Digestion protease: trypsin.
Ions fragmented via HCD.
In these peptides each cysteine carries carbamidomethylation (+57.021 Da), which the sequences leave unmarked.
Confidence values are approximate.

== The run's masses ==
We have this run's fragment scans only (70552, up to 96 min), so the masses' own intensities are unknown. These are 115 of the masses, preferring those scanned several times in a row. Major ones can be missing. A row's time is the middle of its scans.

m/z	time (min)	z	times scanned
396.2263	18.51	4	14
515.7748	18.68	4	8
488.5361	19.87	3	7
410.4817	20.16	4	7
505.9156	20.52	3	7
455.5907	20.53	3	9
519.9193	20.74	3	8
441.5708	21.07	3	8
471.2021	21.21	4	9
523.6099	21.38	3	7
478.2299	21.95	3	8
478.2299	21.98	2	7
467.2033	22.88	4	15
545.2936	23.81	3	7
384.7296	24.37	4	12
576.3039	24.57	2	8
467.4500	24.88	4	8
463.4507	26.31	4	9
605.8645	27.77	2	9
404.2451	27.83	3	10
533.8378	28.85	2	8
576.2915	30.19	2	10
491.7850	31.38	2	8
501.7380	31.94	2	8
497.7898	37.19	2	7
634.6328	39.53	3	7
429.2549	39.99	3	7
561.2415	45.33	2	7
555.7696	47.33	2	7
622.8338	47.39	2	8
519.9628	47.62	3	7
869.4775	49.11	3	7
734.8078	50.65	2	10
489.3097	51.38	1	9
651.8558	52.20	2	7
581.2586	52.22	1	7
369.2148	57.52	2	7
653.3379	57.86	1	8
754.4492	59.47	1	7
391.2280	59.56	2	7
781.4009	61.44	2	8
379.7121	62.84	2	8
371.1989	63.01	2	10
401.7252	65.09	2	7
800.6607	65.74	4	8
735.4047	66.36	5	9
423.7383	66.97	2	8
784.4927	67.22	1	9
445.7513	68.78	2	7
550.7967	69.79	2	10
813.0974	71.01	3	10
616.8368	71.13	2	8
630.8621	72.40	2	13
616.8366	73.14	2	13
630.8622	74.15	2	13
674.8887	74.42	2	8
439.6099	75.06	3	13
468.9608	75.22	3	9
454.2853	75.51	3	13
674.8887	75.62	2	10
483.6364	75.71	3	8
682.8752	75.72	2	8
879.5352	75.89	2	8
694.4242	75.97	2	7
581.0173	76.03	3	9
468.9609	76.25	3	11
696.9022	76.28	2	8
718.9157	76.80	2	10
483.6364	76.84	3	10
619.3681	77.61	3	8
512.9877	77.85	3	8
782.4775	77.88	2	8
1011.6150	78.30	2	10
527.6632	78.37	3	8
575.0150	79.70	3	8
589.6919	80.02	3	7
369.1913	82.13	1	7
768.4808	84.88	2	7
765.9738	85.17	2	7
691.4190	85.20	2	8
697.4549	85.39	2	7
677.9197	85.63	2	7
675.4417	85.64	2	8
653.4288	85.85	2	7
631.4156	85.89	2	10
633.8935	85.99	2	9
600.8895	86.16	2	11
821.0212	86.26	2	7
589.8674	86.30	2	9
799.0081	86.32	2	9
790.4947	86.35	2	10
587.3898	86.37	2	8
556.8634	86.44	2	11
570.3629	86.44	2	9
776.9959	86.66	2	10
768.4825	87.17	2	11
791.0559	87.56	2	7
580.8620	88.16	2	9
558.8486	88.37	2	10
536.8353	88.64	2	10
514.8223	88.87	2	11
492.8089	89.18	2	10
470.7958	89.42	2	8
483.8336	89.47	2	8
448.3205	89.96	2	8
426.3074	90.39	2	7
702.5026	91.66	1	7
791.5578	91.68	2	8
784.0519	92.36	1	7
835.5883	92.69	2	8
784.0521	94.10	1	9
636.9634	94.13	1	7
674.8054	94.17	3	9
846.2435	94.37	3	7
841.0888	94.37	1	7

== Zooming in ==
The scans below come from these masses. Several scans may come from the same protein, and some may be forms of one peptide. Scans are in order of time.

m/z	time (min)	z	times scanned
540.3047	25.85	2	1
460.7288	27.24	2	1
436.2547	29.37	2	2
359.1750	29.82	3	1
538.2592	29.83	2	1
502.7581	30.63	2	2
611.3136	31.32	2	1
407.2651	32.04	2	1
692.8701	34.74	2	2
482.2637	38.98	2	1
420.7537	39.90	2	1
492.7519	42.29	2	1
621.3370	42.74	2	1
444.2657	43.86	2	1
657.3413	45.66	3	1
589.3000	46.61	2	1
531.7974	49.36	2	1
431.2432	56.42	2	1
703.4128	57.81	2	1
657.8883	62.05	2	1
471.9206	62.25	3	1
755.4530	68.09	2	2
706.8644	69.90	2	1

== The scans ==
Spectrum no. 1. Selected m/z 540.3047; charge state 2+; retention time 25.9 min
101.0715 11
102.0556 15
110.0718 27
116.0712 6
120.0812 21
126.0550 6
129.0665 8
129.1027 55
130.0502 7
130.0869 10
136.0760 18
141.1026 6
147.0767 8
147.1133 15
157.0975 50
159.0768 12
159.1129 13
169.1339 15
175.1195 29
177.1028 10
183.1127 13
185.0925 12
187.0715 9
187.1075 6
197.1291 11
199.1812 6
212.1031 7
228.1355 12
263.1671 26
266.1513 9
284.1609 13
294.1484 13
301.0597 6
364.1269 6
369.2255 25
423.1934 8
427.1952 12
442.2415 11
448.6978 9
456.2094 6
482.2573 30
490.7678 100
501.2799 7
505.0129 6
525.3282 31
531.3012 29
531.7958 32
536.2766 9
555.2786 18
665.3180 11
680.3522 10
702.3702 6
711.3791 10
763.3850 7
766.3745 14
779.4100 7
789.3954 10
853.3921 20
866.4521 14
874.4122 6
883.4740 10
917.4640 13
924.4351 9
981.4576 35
Candidate: VPSVGDRPPR
Certainty: near certain
Explained peaks: 129.1027: int. VG-CO, 157.0975: int. VG, 159.1129: int. SV-CO, 169.1339: a2, 175.1195: y1, 185.0925: int. PS, 187.1075: int. SV, 197.1291: b2, 266.1513: b3-H2O, 284.1609: b3, 369.2255: y3, 442.2415: y8++, 456.2094: int. PSVGD, 482.2573: y9-NH3++, 490.7678: y9++, 525.3282: y4, 531.3012: parent-H2O++, 555.2786: b6, 680.3522: y6-NH3, 711.3791: b7, 779.4100: y7-NH3, 866.4521: y8-NH3, 883.4740: y8

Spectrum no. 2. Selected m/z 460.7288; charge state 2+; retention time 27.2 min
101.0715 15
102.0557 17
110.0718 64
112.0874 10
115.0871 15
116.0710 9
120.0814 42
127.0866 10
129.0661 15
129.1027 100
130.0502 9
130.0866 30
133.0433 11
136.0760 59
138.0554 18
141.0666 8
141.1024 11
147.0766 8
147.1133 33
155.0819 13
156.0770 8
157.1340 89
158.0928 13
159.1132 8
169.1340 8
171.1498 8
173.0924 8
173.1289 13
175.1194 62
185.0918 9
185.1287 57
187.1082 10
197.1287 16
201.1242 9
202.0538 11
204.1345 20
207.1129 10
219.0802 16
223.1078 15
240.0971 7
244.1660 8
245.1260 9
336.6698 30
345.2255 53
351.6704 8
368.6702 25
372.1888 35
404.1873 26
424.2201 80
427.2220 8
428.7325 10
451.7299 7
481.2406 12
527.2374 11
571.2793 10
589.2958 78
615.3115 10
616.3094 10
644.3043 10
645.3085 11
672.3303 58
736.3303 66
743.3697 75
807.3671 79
Candidate: IAM[Oxidation]EDGLR
Certainty: near certain
Explained peaks: 102.0557: immonium E, 112.0874: immonium R-NH3, 157.1340: a2, 158.0928: y1-NH3, 175.1194: y1, 185.1287: b2, 336.6698: y6-CH4SO++, 345.2255: y3, 368.6702: y6++, 372.1888: y7-CH4SO++, 404.1873: y7++, 428.7325: parent-CH4SO++, 571.2793: y5-H2O, 589.2958: y5, 672.3303: y6-CH4SO, 736.3303: y6, 743.3697: y7-CH4SO, 807.3671: y7

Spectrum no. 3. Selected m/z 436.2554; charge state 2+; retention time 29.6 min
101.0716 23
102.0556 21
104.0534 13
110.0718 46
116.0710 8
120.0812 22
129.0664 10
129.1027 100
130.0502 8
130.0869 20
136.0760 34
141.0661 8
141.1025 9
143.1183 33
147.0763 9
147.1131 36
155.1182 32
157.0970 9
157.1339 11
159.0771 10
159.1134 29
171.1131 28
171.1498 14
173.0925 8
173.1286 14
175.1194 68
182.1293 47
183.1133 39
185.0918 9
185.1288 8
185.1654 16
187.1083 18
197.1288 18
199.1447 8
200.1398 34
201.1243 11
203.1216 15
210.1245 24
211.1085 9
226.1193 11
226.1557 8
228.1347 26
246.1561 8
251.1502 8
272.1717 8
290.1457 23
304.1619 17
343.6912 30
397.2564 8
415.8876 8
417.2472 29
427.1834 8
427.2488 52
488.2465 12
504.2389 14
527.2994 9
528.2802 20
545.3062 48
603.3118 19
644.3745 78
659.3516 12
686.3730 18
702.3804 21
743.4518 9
Candidate: QVVQIER
Certainty: near certain
Explained peaks: 101.0716: a1, 102.0556: immonium E, 175.1194: y1, 200.1398: a2, 210.1245: b2-H2O, 211.1085: b2-NH3, 228.1347: b2, 304.1619: y2, 417.2472: y3, 427.2488: parent-H2O++, 527.2994: y4-H2O, 528.2802: y4-NH3, 545.3062: y4, 644.3745: y5

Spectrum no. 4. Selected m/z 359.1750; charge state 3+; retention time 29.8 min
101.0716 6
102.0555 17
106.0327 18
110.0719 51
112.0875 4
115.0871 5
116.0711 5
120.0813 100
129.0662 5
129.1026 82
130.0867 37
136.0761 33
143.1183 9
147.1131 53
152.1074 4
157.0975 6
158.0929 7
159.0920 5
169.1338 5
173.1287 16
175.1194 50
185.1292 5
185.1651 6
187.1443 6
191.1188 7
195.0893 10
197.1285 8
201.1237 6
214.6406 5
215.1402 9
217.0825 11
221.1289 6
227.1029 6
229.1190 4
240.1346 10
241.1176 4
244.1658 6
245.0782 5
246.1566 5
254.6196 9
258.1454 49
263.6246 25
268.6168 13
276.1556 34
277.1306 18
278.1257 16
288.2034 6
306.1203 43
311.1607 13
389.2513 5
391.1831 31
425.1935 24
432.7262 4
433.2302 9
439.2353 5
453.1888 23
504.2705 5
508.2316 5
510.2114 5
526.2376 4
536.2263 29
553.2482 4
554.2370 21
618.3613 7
Candidate: EGHFTIDEK
Certainty: near certain
Explained peaks: 102.0555: a1, 110.0719: immonium H, 120.0813: immonium F, 129.1026: y1-H2O, 130.0867: y1-NH3, 147.1131: y1, 187.1443: int. TI-CO, 195.0893: int. GH, 197.1285: int. TI-H2O, 201.1237: int. ID-CO, 215.1402: int. TI, 217.0825: int. DE-CO, 229.1190: int. ID, 245.0782: int. DE, 258.1454: y2-H2O, 276.1556: y2, 306.1203: b3-H2O, 391.1831: y3, 453.1888: b4-H2O, 504.2705: y4, 554.2370: b5-H2O

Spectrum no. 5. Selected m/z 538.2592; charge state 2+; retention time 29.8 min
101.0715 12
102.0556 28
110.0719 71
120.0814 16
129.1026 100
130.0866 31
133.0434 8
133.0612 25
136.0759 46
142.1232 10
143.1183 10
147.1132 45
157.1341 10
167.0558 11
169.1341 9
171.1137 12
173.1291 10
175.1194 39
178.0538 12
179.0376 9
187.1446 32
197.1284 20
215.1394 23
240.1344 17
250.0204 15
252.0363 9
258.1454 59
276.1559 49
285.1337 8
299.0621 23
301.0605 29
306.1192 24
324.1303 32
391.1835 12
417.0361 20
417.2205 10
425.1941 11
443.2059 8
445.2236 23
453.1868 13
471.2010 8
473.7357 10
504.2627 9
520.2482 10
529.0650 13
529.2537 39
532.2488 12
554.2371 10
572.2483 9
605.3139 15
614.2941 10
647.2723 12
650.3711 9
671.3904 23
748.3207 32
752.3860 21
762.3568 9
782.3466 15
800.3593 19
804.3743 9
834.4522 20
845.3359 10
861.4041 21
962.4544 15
Same neutral mass as scan 4, in a different charge state and at about the same time. Recurring here: scan 4's y1, y2, y3 and y4.
Candidate: EGHFTIDEK
Certainty: near certain
Explained peaks: 102.0556: a1, 110.0719: immonium H, 120.0814: immonium F, 129.1026: y1-H2O, 130.0866: y1-NH3, 147.1132: y1, 187.1446: int. TI-CO, 197.1284: int. TI-H2O, 215.1394: int. TI, 258.1454: y2-H2O, 276.1559: y2, 285.1337: int. HF, 306.1192: b3-H2O, 324.1303: b3, 391.1835: y3, 443.2059: a4, 445.2236: y7++, 453.1868: b4-H2O, 471.2010: b4, 473.7357: y8++, 504.2627: y4, 529.2537: parent-H2O++, 554.2371: b5-H2O, 572.2483: b5, 605.3139: y5, 752.3860: y6, 782.3466: b7-H2O, 800.3593: b7

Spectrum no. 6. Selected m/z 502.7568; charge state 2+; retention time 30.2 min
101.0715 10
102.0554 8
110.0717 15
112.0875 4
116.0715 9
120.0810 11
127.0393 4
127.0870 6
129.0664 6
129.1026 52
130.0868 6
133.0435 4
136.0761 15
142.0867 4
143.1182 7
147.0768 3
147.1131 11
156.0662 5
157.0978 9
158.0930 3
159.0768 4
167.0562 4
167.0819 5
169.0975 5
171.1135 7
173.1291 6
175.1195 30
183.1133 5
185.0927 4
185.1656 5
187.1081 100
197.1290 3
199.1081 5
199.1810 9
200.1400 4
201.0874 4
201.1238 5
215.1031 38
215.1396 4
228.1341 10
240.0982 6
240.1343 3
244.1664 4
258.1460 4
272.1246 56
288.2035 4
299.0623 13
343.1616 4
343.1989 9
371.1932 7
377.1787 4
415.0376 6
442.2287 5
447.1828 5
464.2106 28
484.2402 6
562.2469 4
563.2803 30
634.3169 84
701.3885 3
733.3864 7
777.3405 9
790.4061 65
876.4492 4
Candidate: DVGVAVSSDR
Certainty: near certain
Explained peaks: 112.0875: immonium R-NH3, 129.1026: int. VG-CO, 143.1182: int. VA-CO, 157.0978: int. VG, 158.0930: y1-NH3, 171.1135: int. VA, 175.1195: y1, 187.1081: a2, 215.1031: b2, 228.1341: int. GVA, 240.1343: int. AVS-H2O, 258.1460: int. AVS, 272.1246: b3, 343.1989: a4, 371.1932: b4, 377.1787: y3, 442.2287: b5, 447.1828: y4-NH3, 464.2106: y4, 563.2803: y5, 634.3169: y6, 733.3864: y7, 790.4061: y8

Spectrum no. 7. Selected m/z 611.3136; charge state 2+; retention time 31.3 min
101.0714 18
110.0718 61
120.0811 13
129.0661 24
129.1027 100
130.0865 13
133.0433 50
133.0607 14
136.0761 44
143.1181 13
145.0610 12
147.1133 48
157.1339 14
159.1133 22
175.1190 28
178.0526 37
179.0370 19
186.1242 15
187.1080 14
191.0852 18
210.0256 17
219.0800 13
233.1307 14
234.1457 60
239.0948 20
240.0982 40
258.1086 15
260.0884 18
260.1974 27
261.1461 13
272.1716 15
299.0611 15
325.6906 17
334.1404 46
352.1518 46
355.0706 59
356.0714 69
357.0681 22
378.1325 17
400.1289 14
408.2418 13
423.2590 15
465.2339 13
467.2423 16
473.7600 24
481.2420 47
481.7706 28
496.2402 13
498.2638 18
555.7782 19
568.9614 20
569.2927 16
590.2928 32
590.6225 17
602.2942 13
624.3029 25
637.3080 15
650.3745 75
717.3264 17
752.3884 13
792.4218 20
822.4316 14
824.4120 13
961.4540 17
Candidate: SGDPIKPEHLE
Certainty: very likely
Explained peaks: 110.0718: immonium H, 145.0610: b2, 260.0884: b3, 261.1461: y2, 481.2420: b9++, 481.7706: y8++, 624.3029: y5, 752.3884: y6, 824.4120: b8

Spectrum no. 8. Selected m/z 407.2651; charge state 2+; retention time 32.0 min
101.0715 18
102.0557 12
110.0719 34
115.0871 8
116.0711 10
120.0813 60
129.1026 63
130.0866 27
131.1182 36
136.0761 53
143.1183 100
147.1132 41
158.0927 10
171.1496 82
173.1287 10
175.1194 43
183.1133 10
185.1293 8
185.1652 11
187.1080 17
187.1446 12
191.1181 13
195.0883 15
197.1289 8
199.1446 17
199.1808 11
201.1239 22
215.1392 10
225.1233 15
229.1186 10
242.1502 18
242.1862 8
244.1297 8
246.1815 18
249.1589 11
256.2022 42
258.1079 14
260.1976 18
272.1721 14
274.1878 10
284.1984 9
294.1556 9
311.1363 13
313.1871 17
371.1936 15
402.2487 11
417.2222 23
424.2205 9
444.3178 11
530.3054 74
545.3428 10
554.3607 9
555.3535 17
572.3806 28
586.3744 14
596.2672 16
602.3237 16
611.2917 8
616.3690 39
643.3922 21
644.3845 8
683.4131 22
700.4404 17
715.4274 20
Candidate: LQQALIK
Certainty: near certain
Explained peaks: 101.0715: immonium Q, 129.1026: y1-H2O, 130.0866: y1-NH3, 147.1132: y1, 225.1233: b2-NH3, 242.1502: b2, 242.1862: y2-H2O, 260.1976: y2, 424.2205: b4-NH3, 444.3178: y4, 555.3535: y5-NH3, 572.3806: y5, 683.4131: y6-NH3, 700.4404: y6

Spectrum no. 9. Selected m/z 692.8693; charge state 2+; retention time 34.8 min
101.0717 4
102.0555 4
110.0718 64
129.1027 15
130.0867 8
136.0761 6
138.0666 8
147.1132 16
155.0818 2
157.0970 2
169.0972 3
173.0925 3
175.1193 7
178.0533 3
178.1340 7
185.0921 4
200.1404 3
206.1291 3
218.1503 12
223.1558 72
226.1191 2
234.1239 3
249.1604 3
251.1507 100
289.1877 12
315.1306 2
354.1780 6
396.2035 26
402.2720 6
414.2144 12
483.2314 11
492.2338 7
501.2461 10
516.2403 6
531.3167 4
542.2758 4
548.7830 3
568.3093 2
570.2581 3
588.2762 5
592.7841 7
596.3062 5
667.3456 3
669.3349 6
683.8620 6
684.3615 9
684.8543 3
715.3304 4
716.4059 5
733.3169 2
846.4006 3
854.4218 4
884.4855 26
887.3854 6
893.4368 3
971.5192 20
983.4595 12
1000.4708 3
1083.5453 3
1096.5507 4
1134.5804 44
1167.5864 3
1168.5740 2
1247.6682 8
Candidate: HLYSPAGQEIAAK
Certainty: near certain
Explained peaks: 101.0717: immonium Q, 102.0555: immonium E, 110.0718: immonium H, 129.1027: y1-H2O, 130.0867: y1-NH3, 136.0761: immonium Y, 147.1132: y1, 157.0970: int. SP-CO, 169.0972: int. PA, 185.0921: int. SP, 200.1404: y2-H2O, 218.1503: y2, 223.1558: a2, 226.1191: int. PAG, 251.1507: b2, 289.1877: y3, 315.1306: int. GQE, 354.1780: int. PAGQ, 396.2035: b3-H2O, 402.2720: y4, 414.2144: b3, 483.2314: b4-H2O, 492.2338: b9++, 501.2461: b4, 531.3167: y5, 596.3062: int. PAGQEI, 669.3349: b6, 683.8620: parent-H2O++, 684.3615: parent-H2O++ M+1, 854.4218: b8, 884.4855: y9, 971.5192: y10, 983.4595: b9, 1096.5507: b10, 1134.5804: y11, 1167.5864: b11, 1247.6682: y12

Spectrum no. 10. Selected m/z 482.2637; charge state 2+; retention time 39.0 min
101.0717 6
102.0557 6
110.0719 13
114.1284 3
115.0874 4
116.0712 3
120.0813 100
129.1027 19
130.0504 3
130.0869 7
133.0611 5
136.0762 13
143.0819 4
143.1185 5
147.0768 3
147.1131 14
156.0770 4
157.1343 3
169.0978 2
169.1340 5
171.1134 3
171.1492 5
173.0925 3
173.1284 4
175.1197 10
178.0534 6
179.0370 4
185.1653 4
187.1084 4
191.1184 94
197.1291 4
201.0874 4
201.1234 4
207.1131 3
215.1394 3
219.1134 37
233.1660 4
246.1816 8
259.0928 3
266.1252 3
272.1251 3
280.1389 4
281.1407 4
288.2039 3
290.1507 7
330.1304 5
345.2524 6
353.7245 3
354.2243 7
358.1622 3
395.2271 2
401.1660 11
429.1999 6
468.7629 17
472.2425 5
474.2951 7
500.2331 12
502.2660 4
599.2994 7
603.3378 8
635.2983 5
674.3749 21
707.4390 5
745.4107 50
Candidate: AFAAEEVVK
Certainty: near certain
Explained peaks: 102.0557: immonium E, 115.0874: int. AA-CO, 120.0813: immonium F, 129.1027: y1-H2O, 130.0869: y1-NH3, 143.0819: int. AA, 147.1131: y1, 173.0925: int. AE-CO, 191.1184: a2, 201.0874: int. AE, 219.1134: b2, 246.1816: y2, 259.0928: int. EE, 272.1251: int. AAE, 290.1507: b3, 330.1304: int. AEE, 345.2524: y3, 358.1622: int. EEV, 401.1660: int. AAEE, 429.1999: int. AEEV, 474.2951: y4, 603.3378: y5, 674.3749: y6, 745.4107: y7

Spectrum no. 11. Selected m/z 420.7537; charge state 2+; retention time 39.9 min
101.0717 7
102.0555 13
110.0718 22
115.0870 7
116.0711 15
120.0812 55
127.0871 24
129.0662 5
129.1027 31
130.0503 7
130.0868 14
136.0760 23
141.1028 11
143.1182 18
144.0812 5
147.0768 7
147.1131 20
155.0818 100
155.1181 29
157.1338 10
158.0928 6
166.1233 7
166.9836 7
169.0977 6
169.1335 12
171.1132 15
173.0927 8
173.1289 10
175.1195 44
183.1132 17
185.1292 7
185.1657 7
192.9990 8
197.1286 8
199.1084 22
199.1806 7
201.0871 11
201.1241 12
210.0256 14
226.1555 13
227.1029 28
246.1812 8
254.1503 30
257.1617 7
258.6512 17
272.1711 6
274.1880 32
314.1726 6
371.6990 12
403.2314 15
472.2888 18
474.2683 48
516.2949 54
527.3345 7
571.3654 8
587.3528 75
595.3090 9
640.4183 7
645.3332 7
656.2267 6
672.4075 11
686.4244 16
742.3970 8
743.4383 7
Candidate: AELALARP
Certainty: long shot
Explained peaks: 102.0555: immonium E, 116.0711: y1, 173.0927: a2, 201.0871: b2, 272.1711: y2, 314.1726: b3, 527.3345: y5, 640.4183: y6

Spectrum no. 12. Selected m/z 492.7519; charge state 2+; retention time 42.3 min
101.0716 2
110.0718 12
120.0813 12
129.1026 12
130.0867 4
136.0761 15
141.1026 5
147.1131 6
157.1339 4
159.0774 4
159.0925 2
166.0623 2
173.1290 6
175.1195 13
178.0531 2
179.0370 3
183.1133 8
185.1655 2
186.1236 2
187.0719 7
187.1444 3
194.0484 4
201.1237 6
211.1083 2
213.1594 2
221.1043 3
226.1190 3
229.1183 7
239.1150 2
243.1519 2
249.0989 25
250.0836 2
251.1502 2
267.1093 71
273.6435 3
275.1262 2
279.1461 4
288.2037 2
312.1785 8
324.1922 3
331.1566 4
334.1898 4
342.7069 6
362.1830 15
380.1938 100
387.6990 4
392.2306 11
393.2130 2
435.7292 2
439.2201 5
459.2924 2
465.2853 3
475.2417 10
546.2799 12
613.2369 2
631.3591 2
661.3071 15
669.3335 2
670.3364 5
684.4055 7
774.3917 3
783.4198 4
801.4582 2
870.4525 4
Candidate: [Gln->pyro-Glu]-QVLDAYHR
Certainty: near certain
Explained peaks: 101.0716: immonium Q, 110.0718: immonium H, 136.0761: immonium Y, 175.1195: y1, 183.1133: a2, 211.1083: b2, 273.6435: y4++, 312.1785: y2, 324.1922: b3, 331.1566: y5++, 387.6990: y6++, 439.2201: b4, 475.2417: y3, 546.2799: y4, 661.3071: y5, 774.3917: y6

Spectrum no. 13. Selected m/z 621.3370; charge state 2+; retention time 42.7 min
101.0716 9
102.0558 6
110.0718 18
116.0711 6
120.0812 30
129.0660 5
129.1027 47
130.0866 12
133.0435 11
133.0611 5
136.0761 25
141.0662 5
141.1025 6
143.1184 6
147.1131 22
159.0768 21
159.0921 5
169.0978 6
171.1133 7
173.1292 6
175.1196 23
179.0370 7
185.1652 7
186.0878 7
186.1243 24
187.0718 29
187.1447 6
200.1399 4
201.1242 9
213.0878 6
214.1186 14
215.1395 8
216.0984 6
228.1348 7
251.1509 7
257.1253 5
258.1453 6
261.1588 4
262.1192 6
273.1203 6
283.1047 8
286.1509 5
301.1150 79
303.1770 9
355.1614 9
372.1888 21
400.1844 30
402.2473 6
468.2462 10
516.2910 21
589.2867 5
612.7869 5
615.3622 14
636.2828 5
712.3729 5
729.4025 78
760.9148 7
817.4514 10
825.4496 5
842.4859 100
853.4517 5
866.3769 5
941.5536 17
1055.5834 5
Candidate: DANVINVNVQR
Certainty: near certain
Explained peaks: 101.0716: immonium Q, 159.0768: a2, 175.1196: y1, 186.0878: int. AN, 186.1243: int. NV-CO, 187.0718: b2, 200.1399: int. IN-CO, 214.1186: int. NV, 228.1348: int. IN, 273.1203: a3, 283.1047: b3-H2O, 286.1509: y2-NH3, 301.1150: b3, 303.1770: y2, 372.1888: a4, 400.1844: b4, 402.2473: y3, 516.2910: y4, 615.3622: y5, 712.3729: y6-NH3, 729.4025: y6, 842.4859: y7, 941.5536: y8

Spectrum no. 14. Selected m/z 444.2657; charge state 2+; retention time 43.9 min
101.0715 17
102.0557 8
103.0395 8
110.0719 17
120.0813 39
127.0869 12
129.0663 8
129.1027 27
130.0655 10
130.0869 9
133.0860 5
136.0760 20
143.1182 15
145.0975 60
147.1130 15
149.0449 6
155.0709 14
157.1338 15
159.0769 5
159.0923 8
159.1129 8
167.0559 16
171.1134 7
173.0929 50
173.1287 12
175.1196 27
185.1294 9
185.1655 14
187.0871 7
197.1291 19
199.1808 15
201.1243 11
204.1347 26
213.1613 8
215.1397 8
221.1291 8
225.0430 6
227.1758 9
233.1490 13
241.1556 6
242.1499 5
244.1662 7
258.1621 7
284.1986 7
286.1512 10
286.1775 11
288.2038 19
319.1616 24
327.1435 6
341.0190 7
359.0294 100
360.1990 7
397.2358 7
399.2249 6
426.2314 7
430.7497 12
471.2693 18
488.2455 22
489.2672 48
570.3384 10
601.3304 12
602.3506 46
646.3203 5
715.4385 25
Candidate: TAILGIDGK
Certainty: near certain
Explained peaks: 129.1027: y1-H2O, 130.0869: y1-NH3, 145.0975: a2, 147.1130: y1, 173.0929: b2, 204.1347: y2, 284.1986: int. ILG, 286.1775: b3, 319.1616: y3, 399.2249: int. LGID, 489.2672: y5, 602.3506: y6, 715.4385: y7

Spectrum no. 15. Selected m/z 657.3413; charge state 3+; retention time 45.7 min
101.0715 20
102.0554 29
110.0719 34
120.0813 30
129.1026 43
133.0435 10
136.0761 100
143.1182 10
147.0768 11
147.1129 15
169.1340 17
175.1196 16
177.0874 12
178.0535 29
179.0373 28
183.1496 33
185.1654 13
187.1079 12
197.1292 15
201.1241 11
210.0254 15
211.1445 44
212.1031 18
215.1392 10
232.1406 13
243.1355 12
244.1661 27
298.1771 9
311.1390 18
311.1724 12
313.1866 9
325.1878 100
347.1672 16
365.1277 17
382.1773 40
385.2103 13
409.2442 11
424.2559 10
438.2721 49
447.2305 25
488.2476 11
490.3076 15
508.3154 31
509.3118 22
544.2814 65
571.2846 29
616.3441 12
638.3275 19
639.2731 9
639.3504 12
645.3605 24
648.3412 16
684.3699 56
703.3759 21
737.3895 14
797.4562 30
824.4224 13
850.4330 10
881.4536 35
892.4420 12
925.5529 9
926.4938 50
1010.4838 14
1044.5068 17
Candidate: RVEADLLEYGSVEQHPK
Certainty: near certain
Explained peaks: 101.0715: immonium Q, 102.0554: immonium E, 110.0719: immonium H, 129.1026: y1-H2O, 136.0761: immonium Y, 147.1129: y1, 244.1661: y2, 571.2846: b5, 638.3275: y5, 684.3699: b6, 737.3895: y6, 797.4562: b7, 824.4224: y7, 881.4536: y8, 926.4938: b8, 1044.5068: y9

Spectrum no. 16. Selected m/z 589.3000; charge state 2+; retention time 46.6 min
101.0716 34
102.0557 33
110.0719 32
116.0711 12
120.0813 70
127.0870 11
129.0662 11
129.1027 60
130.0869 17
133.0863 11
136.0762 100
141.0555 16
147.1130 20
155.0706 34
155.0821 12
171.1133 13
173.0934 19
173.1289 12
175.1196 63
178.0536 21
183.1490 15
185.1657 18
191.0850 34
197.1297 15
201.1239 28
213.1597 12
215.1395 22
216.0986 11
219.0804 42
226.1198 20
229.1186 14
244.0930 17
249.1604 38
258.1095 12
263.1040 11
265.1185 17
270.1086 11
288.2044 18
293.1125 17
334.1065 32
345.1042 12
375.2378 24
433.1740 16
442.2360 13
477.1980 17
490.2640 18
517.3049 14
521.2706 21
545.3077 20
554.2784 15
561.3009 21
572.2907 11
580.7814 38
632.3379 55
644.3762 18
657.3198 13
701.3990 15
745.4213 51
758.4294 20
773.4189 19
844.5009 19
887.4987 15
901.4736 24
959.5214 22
Candidate: M[Oxidation]ADVLAADLSR
Certainty: near certain
Explained peaks: 155.0821: b2-CH4SO, 175.1196: y1, 191.0850: a2, 219.0804: b2, 258.1095: int. AAD, 270.1086: b3-CH4SO, 334.1065: b3, 375.2378: y3, 433.1740: b4, 490.2640: y4, 561.3009: y5, 580.7814: parent-NH3++, 632.3379: y6, 745.4213: y7, 844.5009: y8, 959.5214: y9

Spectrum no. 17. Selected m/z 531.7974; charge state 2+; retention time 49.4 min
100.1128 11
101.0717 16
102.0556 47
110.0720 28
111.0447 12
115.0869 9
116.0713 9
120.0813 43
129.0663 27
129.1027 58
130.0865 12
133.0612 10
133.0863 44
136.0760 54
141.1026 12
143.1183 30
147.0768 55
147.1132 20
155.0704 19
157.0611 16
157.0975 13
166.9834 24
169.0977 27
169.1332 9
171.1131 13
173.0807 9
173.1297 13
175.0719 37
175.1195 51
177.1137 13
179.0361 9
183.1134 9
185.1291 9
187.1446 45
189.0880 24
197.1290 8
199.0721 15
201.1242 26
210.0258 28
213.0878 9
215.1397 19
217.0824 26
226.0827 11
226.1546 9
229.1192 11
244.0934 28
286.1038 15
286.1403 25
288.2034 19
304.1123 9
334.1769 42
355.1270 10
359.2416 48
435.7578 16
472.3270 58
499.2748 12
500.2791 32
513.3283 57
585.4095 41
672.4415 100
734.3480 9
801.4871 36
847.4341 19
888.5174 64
Candidate: SSSESLLALR
Certainty: near certain
Explained peaks: 102.0556: immonium E, 147.0768: a2, 157.0611: b2-H2O, 175.0719: b2, 175.1195: y1, 244.0934: b3-H2O, 286.1038: int. SSE-H2O, 288.2034: y2, 304.1123: int. SSE, 359.2416: y3, 435.7578: y8-H2O++, 472.3270: y4, 585.4095: y5, 672.4415: y6, 801.4871: y7, 888.5174: y8

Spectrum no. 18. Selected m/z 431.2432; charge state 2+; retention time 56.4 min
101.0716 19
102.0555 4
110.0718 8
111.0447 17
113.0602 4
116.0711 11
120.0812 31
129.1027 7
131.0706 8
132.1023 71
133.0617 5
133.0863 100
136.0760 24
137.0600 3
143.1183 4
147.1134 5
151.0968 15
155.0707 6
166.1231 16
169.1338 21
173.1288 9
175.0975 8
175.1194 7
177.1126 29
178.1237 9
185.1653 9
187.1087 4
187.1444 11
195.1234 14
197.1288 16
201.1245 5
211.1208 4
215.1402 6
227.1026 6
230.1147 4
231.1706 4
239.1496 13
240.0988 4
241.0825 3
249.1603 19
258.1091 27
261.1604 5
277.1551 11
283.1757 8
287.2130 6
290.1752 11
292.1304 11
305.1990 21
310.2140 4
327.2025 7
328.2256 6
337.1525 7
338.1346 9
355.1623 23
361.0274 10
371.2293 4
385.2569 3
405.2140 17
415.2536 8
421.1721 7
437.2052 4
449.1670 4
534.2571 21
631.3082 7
Candidate: YLQEPVL
Certainty: very likely
Explained peaks: 101.0716: immonium Q, 102.0555: immonium E, 132.1023: y1, 136.0760: immonium Y, 231.1706: y2, 249.1603: a2, 277.1551: b2, 310.2140: y3-H2O, 328.2256: y3, 337.1525: int. QEP-H2O, 355.1623: int. QEP, 405.2140: b3, 534.2571: b4, 631.3082: b5

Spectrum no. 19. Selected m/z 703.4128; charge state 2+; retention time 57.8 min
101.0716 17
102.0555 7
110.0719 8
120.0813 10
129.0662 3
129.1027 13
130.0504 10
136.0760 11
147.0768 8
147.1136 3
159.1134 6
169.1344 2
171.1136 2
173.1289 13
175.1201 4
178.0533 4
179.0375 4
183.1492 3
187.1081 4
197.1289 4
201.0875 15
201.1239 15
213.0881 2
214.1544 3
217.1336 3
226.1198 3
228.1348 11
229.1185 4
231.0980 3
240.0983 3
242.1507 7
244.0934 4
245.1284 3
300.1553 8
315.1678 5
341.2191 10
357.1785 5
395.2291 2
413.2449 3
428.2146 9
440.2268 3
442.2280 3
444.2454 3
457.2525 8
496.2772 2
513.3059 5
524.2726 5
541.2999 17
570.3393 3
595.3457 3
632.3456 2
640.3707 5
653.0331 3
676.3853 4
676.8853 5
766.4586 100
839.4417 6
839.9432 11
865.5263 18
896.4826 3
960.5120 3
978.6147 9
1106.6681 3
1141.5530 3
Candidate: AEVQLVPVLPANR
Certainty: near certain
Explained peaks: 101.0716: immonium Q, 102.0555: immonium E, 169.1344: int. VP-CO, 175.1201: y1, 197.1289: int. VP, 201.0875: b2, 201.1239: int. EV-CO, 214.1544: int. QL-CO, 228.1348: int. VQ, 229.1185: int. EV, 242.1507: int. QL, 300.1553: b3, 341.2191: int. VQL, 357.1785: int. EVQ, 428.2146: b4, 440.2268: y4-NH3, 457.2525: y4, 513.3059: a5, 524.2726: b5-NH3, 541.2999: b5, 570.3393: y5, 640.3707: b6, 766.4586: y7, 865.5263: y8, 978.6147: y9, 1106.6681: y10

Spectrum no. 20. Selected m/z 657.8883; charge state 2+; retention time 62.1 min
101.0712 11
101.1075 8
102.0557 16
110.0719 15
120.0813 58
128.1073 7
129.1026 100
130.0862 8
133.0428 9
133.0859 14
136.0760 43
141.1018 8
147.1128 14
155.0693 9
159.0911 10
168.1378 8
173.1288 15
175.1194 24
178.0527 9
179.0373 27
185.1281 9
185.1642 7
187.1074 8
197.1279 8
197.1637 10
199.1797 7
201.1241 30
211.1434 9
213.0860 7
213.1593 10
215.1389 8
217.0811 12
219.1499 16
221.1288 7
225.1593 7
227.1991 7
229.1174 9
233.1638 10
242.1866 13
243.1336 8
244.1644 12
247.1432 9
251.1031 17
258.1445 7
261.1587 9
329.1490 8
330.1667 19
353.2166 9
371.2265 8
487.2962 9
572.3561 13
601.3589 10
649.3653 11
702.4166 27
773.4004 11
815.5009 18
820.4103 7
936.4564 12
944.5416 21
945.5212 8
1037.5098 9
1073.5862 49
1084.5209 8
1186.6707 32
Candidate: KLEELTALLER
Certainty: near certain
Explained peaks: 101.1075: a1, 102.0557: immonium E, 175.1194: y1, 225.1593: b2-NH3, 242.1866: b2, 353.2166: b3-H2O, 371.2265: b3, 702.4166: y6, 815.5009: y7, 944.5416: y8, 1073.5862: y9, 1186.6707: y10

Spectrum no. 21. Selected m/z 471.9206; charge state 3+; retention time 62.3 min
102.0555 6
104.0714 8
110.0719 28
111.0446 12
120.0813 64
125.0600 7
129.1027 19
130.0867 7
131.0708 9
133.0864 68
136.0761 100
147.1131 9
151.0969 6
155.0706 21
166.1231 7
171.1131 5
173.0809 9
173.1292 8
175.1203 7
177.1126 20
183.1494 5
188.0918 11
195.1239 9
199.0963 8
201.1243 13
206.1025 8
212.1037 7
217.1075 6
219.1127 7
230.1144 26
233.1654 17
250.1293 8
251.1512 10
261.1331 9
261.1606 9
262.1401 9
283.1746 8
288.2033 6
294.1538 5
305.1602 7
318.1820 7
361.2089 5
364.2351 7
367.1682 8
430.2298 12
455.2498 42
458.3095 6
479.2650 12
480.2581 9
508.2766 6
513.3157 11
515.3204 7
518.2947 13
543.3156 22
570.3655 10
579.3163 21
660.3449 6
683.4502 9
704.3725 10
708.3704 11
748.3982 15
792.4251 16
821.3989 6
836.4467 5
Candidate: KVSDLYDLIHPN
Certainty: very likely
Explained peaks: 110.0719: immonium H, 136.0761: immonium Y, 212.1037: y2-H2O, 230.1144: y2, 364.2351: int. LIH, 430.2298: b4, 479.2650: int. DLIH, 480.2581: y4, 515.3204: a5, 543.3156: b5, 708.3704: y6, 821.3989: b7

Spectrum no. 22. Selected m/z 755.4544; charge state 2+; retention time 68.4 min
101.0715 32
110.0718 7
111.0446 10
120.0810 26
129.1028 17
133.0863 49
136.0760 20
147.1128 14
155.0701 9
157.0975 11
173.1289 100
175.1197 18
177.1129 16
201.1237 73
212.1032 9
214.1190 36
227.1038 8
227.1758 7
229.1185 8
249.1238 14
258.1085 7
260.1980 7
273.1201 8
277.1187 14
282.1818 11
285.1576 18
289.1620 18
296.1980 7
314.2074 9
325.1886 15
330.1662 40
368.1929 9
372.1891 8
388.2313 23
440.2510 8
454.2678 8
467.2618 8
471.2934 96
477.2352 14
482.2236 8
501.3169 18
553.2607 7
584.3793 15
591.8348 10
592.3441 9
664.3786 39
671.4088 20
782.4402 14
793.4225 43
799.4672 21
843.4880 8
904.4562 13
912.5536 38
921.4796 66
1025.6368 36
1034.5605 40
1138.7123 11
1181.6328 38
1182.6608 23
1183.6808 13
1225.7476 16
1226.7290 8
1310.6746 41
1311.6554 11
Candidate: VGQSLLLQSLPNLK
Certainty: near certain
Explained peaks: 101.0715: immonium Q, 129.1028: a2, 147.1128: y1, 157.0975: b2, 260.1980: y2, 273.1201: int. GQS, 285.1576: b3, 296.1980: int. SLL-H2O, 314.2074: int. SLL, 325.1886: int. LPN, 372.1891: b4, 454.2678: y4-NH3, 467.2618: b5-H2O, 471.2934: y4, 584.3793: y5, 671.4088: y6, 782.4402: y7-NH3, 799.4672: y7, 912.5536: y8, 1025.6368: y9, 1138.7123: y10, 1225.7476: y11
Looks chimeric with: TVEFLQEYIVNR/2 at m/z 755.90, with 175.1197: y1, 201.1237: b2, 289.1620: y2, 330.1662: b3, 388.2313: y3, 477.2352: b4, 501.3169: y4, 664.3786: y5, 793.4225: y6, 921.4796: y7, 1034.5605: y8, 1181.6328: y9, 1310.6746: y10

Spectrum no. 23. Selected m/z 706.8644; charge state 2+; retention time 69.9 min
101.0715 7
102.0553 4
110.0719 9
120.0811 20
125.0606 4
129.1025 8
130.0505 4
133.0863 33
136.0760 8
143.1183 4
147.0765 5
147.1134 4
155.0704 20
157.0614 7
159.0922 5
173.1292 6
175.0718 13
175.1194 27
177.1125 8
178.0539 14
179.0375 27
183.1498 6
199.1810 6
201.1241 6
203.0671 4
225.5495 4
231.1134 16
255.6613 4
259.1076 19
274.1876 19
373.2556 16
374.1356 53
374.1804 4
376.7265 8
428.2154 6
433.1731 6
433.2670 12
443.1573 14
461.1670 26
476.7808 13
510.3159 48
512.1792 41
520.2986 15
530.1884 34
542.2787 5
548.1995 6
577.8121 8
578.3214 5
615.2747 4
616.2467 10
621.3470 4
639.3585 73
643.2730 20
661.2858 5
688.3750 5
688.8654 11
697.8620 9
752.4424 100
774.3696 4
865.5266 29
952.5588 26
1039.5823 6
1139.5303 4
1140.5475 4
Candidate: [Gln->pyro-Glu]-QFDSSIIEHVVR
Certainty: near certain
Explained peaks: 101.0715: immonium Q, 102.0553: immonium E, 110.0719: immonium H, 120.0811: immonium F, 147.0765: int. SS-CO, 157.0614: int. SS-H2O, 173.1292: int. SI-CO, 175.0718: int. SS, 175.1194: y1, 201.1241: int. SI, 203.0671: int. DS, 231.1134: a2, 259.1076: b2, 274.1876: y2, 373.2556: y3, 374.1356: b3, 376.7265: y6++, 433.1731: a4, 433.2670: y7++, 443.1573: b4-H2O, 461.1670: b4, 476.7808: y8++, 510.3159: y4, 520.2986: y9++, 530.1884: b5-H2O, 548.1995: b5, 577.8121: y10++, 621.3470: y5-H2O, 639.3585: y5, 643.2730: b6-H2O, 661.2858: b6, 697.8620: parent-H2O++, 752.4424: y6, 774.3696: b7, 865.5266: y7, 952.5588: y8, 1039.5823: y9, 1139.5303: b10

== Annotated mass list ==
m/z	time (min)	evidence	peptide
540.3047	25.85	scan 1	VPSVGDRPPR
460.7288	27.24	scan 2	IAM[Oxidation]EDGLR
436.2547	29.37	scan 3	QVVQIER
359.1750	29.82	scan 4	EGHFTIDEK
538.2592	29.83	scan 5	EGHFTIDEK
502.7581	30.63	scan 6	DVGVAVSSDR
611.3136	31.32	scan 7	SGDPIKPEHLE
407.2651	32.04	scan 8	LQQALIK
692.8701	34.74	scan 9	HLYSPAGQEIAAK
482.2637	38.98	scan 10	AFAAEEVVK
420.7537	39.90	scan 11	AELALARP (only a guess)
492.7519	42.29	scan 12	[Gln->pyro-Glu]-QVLDAYHR
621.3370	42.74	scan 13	DANVINVNVQR
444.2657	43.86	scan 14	TAILGIDGK
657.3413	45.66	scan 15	RVEADLLEYGSVEQHPK
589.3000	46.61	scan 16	M[Oxidation]ADVLAADLSR
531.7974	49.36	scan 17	SSSESLLALR
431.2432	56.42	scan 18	YLQEPVL
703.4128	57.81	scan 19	AEVQLVPVLPANR
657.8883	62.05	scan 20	KLEELTALLER
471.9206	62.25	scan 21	KVSDLYDLIHPN
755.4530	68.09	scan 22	VGQSLLLQSLPNLK
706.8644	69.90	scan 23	[Gln->pyro-Glu]-QFDSSIIEHVVR